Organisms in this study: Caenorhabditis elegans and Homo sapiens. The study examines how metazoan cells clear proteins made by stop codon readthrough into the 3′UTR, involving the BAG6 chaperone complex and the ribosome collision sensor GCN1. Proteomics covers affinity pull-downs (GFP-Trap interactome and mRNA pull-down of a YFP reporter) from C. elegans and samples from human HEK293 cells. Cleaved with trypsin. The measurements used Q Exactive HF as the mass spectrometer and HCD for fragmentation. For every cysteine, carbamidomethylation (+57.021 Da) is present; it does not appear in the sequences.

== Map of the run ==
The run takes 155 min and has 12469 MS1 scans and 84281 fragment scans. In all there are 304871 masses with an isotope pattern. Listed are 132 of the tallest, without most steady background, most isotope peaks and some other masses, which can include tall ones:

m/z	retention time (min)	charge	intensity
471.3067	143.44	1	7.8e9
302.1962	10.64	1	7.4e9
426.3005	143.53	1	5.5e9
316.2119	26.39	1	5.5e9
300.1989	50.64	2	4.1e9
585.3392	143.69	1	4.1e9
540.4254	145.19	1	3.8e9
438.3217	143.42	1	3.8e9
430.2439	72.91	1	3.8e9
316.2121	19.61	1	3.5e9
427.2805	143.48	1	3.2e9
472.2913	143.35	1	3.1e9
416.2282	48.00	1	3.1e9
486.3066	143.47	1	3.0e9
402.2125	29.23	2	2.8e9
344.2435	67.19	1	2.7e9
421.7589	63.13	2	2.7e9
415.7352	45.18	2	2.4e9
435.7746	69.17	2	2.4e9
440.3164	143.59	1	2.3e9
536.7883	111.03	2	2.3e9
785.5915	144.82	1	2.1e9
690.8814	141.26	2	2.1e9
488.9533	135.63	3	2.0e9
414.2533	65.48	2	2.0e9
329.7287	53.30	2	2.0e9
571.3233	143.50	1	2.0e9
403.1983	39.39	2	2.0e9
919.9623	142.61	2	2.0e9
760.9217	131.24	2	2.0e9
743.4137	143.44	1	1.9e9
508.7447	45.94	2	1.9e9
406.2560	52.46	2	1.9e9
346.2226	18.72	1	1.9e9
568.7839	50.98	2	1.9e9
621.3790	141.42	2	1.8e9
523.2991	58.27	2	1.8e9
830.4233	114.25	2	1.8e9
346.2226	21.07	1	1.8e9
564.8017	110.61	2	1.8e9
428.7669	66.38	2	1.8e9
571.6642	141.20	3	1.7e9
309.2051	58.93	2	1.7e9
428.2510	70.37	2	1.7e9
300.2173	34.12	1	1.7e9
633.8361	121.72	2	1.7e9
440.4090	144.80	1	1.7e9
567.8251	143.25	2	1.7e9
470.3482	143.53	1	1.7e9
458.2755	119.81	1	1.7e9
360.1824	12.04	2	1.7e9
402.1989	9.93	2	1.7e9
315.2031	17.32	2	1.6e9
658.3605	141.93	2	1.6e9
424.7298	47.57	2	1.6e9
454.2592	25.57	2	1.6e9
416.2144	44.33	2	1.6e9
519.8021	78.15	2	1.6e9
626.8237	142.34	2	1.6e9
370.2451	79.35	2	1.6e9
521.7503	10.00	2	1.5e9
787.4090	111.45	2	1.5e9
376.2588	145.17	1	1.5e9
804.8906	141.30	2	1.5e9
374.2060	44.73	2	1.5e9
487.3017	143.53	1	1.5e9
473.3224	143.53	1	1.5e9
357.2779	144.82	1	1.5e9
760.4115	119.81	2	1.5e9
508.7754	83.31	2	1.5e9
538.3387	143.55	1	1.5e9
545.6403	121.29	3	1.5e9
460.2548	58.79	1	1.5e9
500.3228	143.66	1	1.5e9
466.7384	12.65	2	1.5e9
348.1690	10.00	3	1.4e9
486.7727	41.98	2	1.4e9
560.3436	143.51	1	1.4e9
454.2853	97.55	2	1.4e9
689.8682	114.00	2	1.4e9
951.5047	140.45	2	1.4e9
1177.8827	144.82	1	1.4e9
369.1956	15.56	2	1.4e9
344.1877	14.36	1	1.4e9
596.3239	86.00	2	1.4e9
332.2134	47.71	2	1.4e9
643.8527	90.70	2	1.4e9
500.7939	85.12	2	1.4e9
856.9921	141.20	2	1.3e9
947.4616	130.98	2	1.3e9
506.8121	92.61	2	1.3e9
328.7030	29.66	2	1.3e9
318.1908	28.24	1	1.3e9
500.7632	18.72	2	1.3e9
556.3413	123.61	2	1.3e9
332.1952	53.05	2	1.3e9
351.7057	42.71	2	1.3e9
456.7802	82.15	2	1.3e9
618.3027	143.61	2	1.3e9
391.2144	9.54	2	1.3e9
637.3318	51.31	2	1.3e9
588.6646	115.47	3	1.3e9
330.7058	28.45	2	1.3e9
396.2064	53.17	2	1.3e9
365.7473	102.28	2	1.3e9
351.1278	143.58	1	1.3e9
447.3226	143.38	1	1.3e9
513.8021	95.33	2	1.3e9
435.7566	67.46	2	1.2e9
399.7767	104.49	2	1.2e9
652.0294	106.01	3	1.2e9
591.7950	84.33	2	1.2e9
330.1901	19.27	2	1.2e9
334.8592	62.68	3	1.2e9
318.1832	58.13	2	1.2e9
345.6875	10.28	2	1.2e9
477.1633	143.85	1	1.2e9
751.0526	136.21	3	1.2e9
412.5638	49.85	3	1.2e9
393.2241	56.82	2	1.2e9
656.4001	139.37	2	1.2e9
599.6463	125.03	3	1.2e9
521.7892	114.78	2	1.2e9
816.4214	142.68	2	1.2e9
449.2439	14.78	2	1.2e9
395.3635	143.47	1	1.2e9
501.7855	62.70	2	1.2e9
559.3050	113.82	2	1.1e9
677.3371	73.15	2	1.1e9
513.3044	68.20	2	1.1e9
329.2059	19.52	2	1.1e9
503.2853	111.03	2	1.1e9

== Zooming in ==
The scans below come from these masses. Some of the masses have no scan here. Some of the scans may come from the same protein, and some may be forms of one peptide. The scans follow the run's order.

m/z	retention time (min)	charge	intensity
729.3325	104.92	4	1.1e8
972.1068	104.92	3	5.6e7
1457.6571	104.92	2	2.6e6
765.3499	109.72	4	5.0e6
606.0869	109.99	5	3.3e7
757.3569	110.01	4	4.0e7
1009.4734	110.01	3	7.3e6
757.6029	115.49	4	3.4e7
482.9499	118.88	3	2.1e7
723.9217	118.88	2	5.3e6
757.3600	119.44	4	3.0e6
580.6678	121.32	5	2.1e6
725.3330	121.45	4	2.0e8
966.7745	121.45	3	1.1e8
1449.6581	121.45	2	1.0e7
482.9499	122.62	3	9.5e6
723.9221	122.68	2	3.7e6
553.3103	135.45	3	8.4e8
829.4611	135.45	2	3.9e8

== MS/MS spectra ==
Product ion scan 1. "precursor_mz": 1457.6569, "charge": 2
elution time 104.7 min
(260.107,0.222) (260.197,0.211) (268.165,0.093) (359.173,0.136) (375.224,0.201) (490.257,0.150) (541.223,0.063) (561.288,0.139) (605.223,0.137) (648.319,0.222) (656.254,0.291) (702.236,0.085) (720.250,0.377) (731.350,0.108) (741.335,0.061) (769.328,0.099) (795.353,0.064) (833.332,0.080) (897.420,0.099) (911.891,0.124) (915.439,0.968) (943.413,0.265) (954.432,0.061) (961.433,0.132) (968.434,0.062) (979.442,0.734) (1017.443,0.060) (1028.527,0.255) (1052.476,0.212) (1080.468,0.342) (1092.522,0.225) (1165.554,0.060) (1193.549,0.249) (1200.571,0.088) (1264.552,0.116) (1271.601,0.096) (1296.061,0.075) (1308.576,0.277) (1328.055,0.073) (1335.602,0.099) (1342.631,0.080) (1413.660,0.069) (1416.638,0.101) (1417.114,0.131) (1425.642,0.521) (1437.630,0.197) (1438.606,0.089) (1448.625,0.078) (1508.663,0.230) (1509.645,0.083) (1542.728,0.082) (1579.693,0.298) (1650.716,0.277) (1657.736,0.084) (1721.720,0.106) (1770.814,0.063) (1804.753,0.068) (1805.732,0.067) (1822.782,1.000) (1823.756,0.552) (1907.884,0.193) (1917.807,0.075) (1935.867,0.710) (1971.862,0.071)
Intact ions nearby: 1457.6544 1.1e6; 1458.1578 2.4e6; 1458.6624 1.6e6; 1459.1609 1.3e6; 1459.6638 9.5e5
Sequences that fit:
1) VCVFGDQHHLDEAAAGDIPSM[+15.9949]SADDLK (confidence 0.99)
Ion assignments:
260.20	y(2) +LK
375.22	y(3) +D
490.26	y(4) +D
561.29	y(5) +A
648.32	y(6) +S
795.35	y(7) +M[+15.9949]
979.44	y(9) +PS
1092.52	y(10) +I
1264.55	y(12) +GD
1335.60	y(13) +A
1971.86	y(19)
260.11	b(2) +VC
359.17	b(3) +V
943.41	b(8)
1080.47	b(9) +H
1193.55	b(10) +L
1308.58	b(11) +D
1437.63	b(12) +E
1508.66	b(13) +A
1579.69	b(14) +A
1650.72	b(15) +A
1822.78	b(17) +GD
911.89	b(17)^2
1935.87	b(18) +I
968.43	b(18)^2
1328.06	b(25)^2
731.35	y(7)-CH4SO
915.44	y(9)-CH4SO
961.43	y(9)-H2O
1028.53	y(10)-CH4SO
1200.57	y(12)-CH4SO
1271.60	y(13)-CH4SO
1542.73	y(16)-CH4SO
1907.88	y(19)-CH4SO
1804.75	b(17)-H2O
1805.73	b(17)-NH3
1052.48	a(9)
1165.55	a(10)
1425.64	prec-CH4SO^2
1448.63	prec-H2O^2
605.22	int PSM[+15.9949]SAD

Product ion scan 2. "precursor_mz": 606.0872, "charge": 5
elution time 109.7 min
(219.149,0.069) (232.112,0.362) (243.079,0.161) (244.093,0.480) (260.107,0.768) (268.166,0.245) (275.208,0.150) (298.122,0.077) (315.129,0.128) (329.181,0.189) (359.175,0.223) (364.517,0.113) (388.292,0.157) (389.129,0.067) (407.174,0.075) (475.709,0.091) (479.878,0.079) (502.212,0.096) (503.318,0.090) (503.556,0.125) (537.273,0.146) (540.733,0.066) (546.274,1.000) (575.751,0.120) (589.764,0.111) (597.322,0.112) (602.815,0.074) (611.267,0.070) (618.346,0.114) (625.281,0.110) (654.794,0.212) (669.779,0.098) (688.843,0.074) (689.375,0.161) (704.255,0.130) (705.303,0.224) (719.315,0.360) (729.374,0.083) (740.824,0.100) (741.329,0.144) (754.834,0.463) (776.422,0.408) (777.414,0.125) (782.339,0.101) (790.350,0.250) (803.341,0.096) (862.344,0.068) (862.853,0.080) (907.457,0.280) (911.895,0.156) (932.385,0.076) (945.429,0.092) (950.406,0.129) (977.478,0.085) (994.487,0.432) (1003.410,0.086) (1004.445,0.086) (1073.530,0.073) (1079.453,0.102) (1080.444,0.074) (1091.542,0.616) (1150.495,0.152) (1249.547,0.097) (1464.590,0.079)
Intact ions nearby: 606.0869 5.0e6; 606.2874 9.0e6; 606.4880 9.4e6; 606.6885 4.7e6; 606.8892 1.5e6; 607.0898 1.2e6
Relative to scan 1, this peptide measures about 112.10 Da heavier. Recurring here: that scan's b(2), b(3) and b(17)^2. Moved by the same mass: that scan's y(7) to 907.46 (y(8) here), y(9) to 1091.54 (y(10) here).
Sequences that fit:
1) VCVFGDQHHLDEAAAGDIPSMSADDLKK (confidence 0.99)
Ion assignments:
275.21	y(2) +KK
388.29	y(3) +L
503.32	y(4) +D
618.35	y(5) +D
776.42	y(7) +SA
907.46	y(8) +M
994.49	y(9) +S
1091.54	y(10) +P
546.27	y(10)^2
364.52	y(10)^3
602.82	y(11)^2 +I
688.84	y(13)^2 +GD
260.11	b(2) +VC
359.18	b(3) +V
540.73	b(9)^2
654.79	b(11)^2 +LD
719.32	b(12)^2 +E
479.88	b(12)^3
754.83	b(13)^2 +A
503.56	b(13)^3
790.35	b(14)^2 +A
911.90	b(17)^2 +AGD
1073.53	y(10)-H2O
537.27	y(10)-H2O^2
232.11	a(2)
244.09	int DQ
315.13	int AAGD
389.13	int SADD
407.17	int CVF

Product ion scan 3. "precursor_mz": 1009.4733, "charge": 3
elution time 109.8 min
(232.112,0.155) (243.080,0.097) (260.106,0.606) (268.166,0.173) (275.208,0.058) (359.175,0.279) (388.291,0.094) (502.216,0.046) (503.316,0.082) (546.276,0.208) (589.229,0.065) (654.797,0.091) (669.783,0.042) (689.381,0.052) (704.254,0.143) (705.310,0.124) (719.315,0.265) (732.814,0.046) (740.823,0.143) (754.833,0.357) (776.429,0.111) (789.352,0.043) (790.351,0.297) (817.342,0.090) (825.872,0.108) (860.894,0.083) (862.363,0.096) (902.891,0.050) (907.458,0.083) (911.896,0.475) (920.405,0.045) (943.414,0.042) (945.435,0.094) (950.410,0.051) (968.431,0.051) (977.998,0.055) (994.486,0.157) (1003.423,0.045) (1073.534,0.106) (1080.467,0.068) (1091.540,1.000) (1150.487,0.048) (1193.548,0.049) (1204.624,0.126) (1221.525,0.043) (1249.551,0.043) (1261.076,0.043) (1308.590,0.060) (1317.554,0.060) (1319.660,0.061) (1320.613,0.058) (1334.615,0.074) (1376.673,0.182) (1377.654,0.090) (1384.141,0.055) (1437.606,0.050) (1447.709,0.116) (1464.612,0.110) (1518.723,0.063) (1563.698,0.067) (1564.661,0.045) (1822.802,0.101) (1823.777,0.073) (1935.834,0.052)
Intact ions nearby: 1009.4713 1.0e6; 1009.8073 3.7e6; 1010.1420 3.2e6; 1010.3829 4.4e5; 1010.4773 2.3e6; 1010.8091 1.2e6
The same neutral mass as scan 2, at another charge and at about the same time. Recurring here: that scan's y(2), y(3), y(4), y(7), y(8), y(9), y(10) and y(10)^2.
Sequences that fit:
1) VCVFGDQHHLDEAAAGDIPSMSADDLKK (confidence 0.99)
Ion assignments:
275.21	y(2) +KK
388.29	y(3) +L
503.32	y(4) +D
689.38	y(6) +AD
776.43	y(7) +S
907.46	y(8) +M
994.49	y(9) +S
1091.54	y(10) +P
546.28	y(10)^2
1204.62	y(11) +I
1319.66	y(12) +D
1376.67	y(13) +G
1447.71	y(14) +A
1518.72	y(15) +A
1261.08	y(24)^2
1334.62	y(25)^2 +F
1384.14	y(26)^2 +V
260.11	b(2) +VC
359.18	b(3) +V
943.41	b(8)
1080.47	b(9) +H
1193.55	b(10) +L
1308.59	b(11) +D
654.80	b(11)^2
1437.61	b(12) +E
719.32	b(12)^2
754.83	b(13)^2 +A
790.35	b(14)^2 +A
825.87	b(15)^2 +A
1822.80	b(17) +GD
911.90	b(17)^2
1935.83	b(18) +I
968.43	b(18)^2
1073.53	y(10)-H2O
817.34	b(15)-NH3^2
902.89	b(17)-H2O^2
232.11	a(2)
589.23	int PSMSAD

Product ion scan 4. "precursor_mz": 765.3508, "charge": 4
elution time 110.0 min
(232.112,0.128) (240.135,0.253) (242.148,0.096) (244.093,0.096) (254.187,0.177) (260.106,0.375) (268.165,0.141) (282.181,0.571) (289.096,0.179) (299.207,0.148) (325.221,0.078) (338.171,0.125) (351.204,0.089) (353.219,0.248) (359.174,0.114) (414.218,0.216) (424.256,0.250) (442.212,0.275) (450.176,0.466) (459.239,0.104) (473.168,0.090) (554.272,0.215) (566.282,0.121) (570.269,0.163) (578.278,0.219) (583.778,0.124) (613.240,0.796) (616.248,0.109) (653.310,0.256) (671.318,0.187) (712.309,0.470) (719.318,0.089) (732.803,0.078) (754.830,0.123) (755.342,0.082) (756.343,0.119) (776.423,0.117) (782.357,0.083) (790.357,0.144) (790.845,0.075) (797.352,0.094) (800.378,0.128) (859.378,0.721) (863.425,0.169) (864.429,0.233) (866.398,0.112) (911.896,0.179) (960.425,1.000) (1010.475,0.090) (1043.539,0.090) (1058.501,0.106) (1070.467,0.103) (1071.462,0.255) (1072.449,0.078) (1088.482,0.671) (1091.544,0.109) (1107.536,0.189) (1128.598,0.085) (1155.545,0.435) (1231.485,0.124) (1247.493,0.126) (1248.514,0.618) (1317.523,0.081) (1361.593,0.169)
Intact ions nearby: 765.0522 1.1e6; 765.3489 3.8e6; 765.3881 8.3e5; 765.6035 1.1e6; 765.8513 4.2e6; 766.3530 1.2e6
Sequences that fit: unknown

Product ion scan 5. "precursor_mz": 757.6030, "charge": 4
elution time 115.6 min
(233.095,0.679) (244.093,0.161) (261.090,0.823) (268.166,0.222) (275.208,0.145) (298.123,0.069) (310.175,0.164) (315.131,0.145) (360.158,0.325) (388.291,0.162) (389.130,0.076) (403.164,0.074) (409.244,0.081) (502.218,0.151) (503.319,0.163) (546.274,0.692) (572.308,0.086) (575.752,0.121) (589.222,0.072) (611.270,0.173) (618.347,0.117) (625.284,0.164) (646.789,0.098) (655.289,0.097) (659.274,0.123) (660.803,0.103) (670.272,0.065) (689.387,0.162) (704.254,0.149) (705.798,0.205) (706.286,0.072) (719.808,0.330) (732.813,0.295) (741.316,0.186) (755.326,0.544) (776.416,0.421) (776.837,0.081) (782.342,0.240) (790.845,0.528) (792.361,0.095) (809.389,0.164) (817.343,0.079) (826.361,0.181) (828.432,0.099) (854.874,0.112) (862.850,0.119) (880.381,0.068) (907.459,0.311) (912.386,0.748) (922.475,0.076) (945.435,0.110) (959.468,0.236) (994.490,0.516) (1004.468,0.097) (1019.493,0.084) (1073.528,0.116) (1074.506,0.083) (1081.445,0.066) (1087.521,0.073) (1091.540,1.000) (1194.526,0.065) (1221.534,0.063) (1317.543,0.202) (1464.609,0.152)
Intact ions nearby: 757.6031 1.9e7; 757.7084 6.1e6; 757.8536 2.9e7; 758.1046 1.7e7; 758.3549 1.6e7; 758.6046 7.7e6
Sequences that fit: no peptide assigned

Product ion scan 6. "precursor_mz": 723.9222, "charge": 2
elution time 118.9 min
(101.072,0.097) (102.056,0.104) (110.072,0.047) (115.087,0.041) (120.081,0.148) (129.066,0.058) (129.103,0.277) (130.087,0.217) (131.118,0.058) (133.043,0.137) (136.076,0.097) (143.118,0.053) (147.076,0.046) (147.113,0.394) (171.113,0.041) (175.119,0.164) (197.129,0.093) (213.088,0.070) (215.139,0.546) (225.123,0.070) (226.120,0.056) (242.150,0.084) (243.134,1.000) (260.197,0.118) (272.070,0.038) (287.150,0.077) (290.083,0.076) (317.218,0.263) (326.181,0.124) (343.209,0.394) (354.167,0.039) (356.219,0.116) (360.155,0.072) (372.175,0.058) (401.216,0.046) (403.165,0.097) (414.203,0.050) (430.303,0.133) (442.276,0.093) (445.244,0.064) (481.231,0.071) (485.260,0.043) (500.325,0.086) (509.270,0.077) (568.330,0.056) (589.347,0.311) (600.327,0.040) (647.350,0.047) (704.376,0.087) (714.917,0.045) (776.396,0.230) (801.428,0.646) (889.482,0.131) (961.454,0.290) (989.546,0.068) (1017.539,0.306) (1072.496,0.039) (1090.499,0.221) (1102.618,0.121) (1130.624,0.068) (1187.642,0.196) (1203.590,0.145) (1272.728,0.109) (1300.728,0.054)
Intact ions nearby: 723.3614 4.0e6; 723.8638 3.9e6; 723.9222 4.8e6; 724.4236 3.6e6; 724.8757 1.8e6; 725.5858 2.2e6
Sequences that fit:
1) FRETIELQIGLK (confidence 0.99)
Ion assignments:
147.11	y(1) +K
260.20	y(2) +L
317.22	y(3) +G
430.30	y(4) +I
647.35	b(5)
776.40	b(6) +E
889.48	b(7) +L
445.24	b(7)^2
1017.54	b(8) +Q
509.27	b(8)^2
1130.62	b(9) +I
1187.64	b(10) +G
1300.73	b(11) +L
129.10	y(1)-H2O
130.09	y(1)-NH3
287.15	b(2)-NH3
989.55	a(8)
1272.73	a(11)
714.92	prec-H2O^2
356.22	int IEL
101.07	imm. Q
102.06	imm. E
120.08	imm. F

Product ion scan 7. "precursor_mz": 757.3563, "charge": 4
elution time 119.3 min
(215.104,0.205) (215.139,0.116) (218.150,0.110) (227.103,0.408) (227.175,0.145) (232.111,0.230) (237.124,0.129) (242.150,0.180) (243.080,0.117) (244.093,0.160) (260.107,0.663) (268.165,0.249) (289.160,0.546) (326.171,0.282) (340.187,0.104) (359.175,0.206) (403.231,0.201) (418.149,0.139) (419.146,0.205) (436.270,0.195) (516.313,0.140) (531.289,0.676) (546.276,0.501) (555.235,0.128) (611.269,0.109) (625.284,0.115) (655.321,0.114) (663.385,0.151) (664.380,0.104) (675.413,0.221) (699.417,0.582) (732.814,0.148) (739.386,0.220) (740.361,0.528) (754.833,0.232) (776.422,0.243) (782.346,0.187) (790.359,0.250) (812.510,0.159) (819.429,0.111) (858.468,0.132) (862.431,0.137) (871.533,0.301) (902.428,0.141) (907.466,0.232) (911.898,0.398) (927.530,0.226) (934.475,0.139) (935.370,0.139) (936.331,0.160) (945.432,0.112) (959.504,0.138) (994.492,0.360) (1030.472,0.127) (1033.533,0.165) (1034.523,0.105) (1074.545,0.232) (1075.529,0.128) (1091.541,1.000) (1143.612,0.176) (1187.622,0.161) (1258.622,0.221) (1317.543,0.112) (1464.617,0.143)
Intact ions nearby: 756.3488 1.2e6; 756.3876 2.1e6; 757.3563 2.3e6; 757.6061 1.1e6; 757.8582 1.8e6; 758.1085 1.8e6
The same neutral mass as scan 3, at another charge, but 10 min later. The peaks in common include scan 3's b(13)^2, b(14)^2, b(17)^2, y(7), y(8), y(9), y(10) and y(10)^2.
Sequences that fit:
1) VCVFGDQHHLDEAAAGDIPSMSADDLKK (confidence 0.90)
Ion assignments:
776.42	y(7)
907.47	y(8) +M
994.49	y(9) +S
1091.54	y(10) +P
546.28	y(10)^2
260.11	b(2) +VC
359.18	b(3) +V
754.83	b(13)^2
790.36	b(14)^2 +A
911.90	b(17)^2 +AGD
232.11	a(2)
244.09	int AGD
326.17	int DIP

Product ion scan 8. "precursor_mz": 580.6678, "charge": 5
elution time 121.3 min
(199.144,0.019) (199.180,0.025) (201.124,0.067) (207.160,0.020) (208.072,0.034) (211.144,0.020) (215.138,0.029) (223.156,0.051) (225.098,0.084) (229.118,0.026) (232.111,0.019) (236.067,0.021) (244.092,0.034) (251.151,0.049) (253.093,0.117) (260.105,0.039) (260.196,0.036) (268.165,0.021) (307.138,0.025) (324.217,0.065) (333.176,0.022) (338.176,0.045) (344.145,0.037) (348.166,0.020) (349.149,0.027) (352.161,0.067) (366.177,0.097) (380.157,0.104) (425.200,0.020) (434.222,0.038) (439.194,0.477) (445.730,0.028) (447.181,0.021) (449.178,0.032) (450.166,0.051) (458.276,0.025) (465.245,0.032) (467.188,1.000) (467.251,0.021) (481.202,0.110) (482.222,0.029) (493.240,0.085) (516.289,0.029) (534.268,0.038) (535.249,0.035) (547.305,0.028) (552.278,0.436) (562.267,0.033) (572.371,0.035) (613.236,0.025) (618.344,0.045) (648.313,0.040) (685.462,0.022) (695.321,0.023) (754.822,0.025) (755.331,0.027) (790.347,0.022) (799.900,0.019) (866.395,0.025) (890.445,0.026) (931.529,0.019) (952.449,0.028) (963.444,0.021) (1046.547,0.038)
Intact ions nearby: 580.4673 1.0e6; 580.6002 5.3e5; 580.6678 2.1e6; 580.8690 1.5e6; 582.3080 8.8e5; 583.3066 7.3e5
Sequences that fit:
1) VCVFGDQHHLDEAAAGDIPSMSADDLK selected as M+1 (confidence 0.85)
2) anything else (confidence 0.15)
Ion assignments:
260.20	y(2) +LK
648.31	y(6)
866.40	y(8) +SM
963.44	y(9) +P
482.22	y(9)^2
260.11	b(2) +VC
754.82	b(13)^2
790.35	b(14)^2 +A
232.11	a(2)

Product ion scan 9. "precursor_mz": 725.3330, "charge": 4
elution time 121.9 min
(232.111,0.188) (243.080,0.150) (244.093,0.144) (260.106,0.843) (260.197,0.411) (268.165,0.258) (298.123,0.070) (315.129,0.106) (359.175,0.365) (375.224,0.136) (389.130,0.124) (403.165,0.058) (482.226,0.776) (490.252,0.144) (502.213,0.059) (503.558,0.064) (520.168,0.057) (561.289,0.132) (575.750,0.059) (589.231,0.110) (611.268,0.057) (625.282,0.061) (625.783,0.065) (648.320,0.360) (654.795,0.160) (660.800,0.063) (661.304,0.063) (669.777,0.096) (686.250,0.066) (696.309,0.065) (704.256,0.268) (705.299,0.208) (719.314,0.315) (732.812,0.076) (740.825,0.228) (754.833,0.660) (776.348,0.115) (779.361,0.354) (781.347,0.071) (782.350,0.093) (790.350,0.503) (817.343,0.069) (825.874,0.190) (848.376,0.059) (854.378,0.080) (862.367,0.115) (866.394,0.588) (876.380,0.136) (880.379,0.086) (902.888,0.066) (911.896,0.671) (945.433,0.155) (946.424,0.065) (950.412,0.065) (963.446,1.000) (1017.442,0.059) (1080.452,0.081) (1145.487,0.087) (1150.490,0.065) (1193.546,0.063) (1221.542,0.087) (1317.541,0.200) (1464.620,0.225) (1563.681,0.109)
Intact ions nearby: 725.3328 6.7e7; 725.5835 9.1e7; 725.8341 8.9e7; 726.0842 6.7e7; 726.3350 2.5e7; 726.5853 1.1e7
Compared with scan 1, the neutral mass is about 16.00 Da lighter. The peaks in common include that scan's b(3), b(10), b(17)^2, y(2), y(3), y(4), y(5) and y(6). Shifted by that mass: scan 1's y(7) to 779.36, y(9) to 963.45.
Sequences that fit:
1) VCVFGDQHHLDEAAAGDIPSMSADDLK (confidence 0.99)
Ion assignments:
260.20	y(2) +LK
375.22	y(3) +D
490.25	y(4) +D
561.29	y(5) +A
648.32	y(6) +S
779.36	y(7) +M
866.39	y(8) +S
963.45	y(9) +P
482.23	y(9)^2
260.11	b(2) +VC
359.18	b(3) +V
1193.55	b(10)
654.80	b(11)^2 +D
719.31	b(12)^2 +E
754.83	b(13)^2 +A
503.56	b(13)^3
790.35	b(14)^2 +A
825.87	b(15)^2 +A
854.38	b(16)^2 +G
911.90	b(17)^2 +D
880.38	b(25)^3
848.38	y(8)-H2O
945.43	y(9)-H2O
946.42	y(9)-NH3
781.35	b(14)-H2O^2
902.89	b(17)-H2O^2
232.11	a(2)
244.09	int DQ
315.13	int AAGD
389.13	int SADD
403.17	int PSMS
589.23	int PSMSAD

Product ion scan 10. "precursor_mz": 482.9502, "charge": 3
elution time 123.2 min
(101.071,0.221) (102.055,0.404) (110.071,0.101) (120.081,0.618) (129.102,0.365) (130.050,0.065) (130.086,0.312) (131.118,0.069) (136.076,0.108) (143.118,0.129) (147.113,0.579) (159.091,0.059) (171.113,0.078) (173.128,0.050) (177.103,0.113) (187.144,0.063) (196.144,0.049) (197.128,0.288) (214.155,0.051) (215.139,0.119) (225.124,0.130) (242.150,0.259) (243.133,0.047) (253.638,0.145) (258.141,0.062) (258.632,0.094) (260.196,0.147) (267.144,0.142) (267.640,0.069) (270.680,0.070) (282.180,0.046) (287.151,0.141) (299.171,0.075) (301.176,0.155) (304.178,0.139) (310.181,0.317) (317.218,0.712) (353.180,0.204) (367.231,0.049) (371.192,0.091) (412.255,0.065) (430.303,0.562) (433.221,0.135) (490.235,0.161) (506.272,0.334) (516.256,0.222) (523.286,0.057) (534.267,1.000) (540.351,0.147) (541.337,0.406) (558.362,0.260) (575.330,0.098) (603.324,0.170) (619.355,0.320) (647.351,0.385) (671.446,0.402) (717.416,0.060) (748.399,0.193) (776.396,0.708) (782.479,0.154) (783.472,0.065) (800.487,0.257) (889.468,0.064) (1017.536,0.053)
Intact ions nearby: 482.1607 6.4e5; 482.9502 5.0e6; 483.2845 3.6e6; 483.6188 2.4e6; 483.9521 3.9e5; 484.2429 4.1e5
Same neutral mass as scan 6, in a different charge state, but 4 min later. The peaks in common include scan 6's b(5), b(6), b(8), y(1), y(2), y(3) and y(4).
Sequences that fit:
1) FRETIELQIGLK (confidence 0.99)
Ion assignments:
147.11	y(1) +K
260.20	y(2) +L
317.22	y(3) +G
430.30	y(4) +I
558.36	y(5) +Q
671.45	y(6) +L
800.49	y(7) +E
304.18	b(2) +FR
433.22	b(3) +E
534.27	b(4) +T
267.64	b(4)^2
647.35	b(5) +I
776.40	b(6) +E
1017.54	b(8) +LQ
129.10	y(1)-H2O
130.09	y(1)-NH3
541.34	y(5)-NH3
782.48	y(7)-H2O
287.15	b(2)-NH3
516.26	b(4)-H2O
258.63	b(4)-H2O^2
506.27	a(4)
619.36	a(5)
748.40	a(6)
143.12	int IG-CO
171.11	int IG
187.14	int TI-CO
197.13	int TI-H2O
214.16	int LQ-CO
215.14	int TI
225.12	int IE-H2O
242.15	int LQ
243.13	int IE
299.17	int QIG
353.18	int ELQ-H2O
371.19	int ELQ
412.26	int LQIG
101.07	imm. Q
102.06	imm. E
120.08	imm. F

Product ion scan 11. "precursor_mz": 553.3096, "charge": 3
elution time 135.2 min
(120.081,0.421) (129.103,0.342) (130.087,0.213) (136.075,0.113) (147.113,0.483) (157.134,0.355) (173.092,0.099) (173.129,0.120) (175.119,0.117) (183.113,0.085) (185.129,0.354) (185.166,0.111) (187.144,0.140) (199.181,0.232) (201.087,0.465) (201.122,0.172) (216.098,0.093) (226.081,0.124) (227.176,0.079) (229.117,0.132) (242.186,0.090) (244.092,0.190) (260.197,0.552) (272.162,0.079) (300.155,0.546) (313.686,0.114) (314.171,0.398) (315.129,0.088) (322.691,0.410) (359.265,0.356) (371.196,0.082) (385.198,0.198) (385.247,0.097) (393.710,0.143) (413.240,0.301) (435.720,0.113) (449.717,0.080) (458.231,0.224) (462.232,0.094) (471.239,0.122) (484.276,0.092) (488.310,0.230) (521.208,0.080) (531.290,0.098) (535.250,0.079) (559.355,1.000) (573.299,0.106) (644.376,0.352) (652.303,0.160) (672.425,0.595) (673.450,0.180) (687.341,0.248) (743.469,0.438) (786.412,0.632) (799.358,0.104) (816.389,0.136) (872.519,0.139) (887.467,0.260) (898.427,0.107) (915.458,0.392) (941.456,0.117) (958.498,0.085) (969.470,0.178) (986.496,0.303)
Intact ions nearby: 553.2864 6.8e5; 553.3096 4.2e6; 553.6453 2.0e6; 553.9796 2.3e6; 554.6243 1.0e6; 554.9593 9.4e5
Sequences that fit:
1) VSRESLNEAIAEVLK (confidence 0.99)
Ion assignments:
147.11	y(1) +K
260.20	y(2) +L
359.27	y(3) +V
488.31	y(4) +E
559.36	y(5) +A
672.43	y(6) +I
743.47	y(7) +A
872.52	y(8) +E
786.41	b(7)
393.71	b(7)^2
915.46	b(8) +E
458.23	b(8)^2
986.50	b(9) +A
129.10	y(1)-H2O
130.09	y(1)-NH3
242.19	y(2)-H2O
385.20	b(7)-NH3^2
898.43	b(8)-NH3
449.72	b(8)-NH3^2
969.47	b(9)-NH3
958.50	a(9)
157.13	int AI-CO
173.09	int EA-CO
173.13	int SL-CO
183.11	int SL-H2O
185.13	int AI
201.09	int EA
201.12	int SL
216.10	int NE-CO
226.08	int NE-H2O
229.12	int EV
244.09	int NE
300.16	int AEV
314.17	int EAI
315.13	int NEA
413.24	int IAEV

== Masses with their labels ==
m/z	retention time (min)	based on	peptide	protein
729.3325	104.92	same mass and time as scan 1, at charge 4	VCVFGDQHHLDEAAAGDIPSM[+15.9949]SADDLK	rpl-10a
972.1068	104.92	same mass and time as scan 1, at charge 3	VCVFGDQHHLDEAAAGDIPSM[+15.9949]SADDLK	rpl-10a
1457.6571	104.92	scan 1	VCVFGDQHHLDEAAAGDIPSM[+15.9949]SADDLK	rpl-10a
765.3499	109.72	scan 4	unlabelled	-
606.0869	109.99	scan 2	VCVFGDQHHLDEAAAGDIPSMSADDLKK	rpl-10a
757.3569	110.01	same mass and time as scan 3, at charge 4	VCVFGDQHHLDEAAAGDIPSMSADDLKK	rpl-10a
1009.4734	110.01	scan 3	VCVFGDQHHLDEAAAGDIPSMSADDLKK	rpl-10a
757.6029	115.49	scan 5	unlabelled	-
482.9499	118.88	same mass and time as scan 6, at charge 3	FRETIELQIGLK	rpl-10a
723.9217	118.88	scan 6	FRETIELQIGLK	rpl-10a
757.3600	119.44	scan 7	VCVFGDQHHLDEAAAGDIPSMSADDLKK	rpl-10a
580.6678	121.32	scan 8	VCVFGDQHHLDEAAAGDIPSMSADDLK selected as M+1	rpl-10a
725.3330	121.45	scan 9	VCVFGDQHHLDEAAAGDIPSMSADDLK	rpl-10a
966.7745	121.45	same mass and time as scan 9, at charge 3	VCVFGDQHHLDEAAAGDIPSMSADDLK	rpl-10a
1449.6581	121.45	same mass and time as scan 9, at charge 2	VCVFGDQHHLDEAAAGDIPSMSADDLK	rpl-10a
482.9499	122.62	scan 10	FRETIELQIGLK	rpl-10a
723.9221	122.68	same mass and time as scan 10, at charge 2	FRETIELQIGLK	rpl-10a
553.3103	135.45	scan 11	VSRESLNEAIAEVLK	rpl-10a
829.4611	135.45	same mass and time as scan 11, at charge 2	VSRESLNEAIAEVLK	rpl-10a

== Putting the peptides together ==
- Scans 1, 2, 3, 6, 7, 8, 9, 10 and 11: 4 peptides of Large ribosomal subunit protein uL1 (rpl-10a, Q9N4I4). These scans cover residues 4-18, 27-38 and 64-91 of its 216 residues.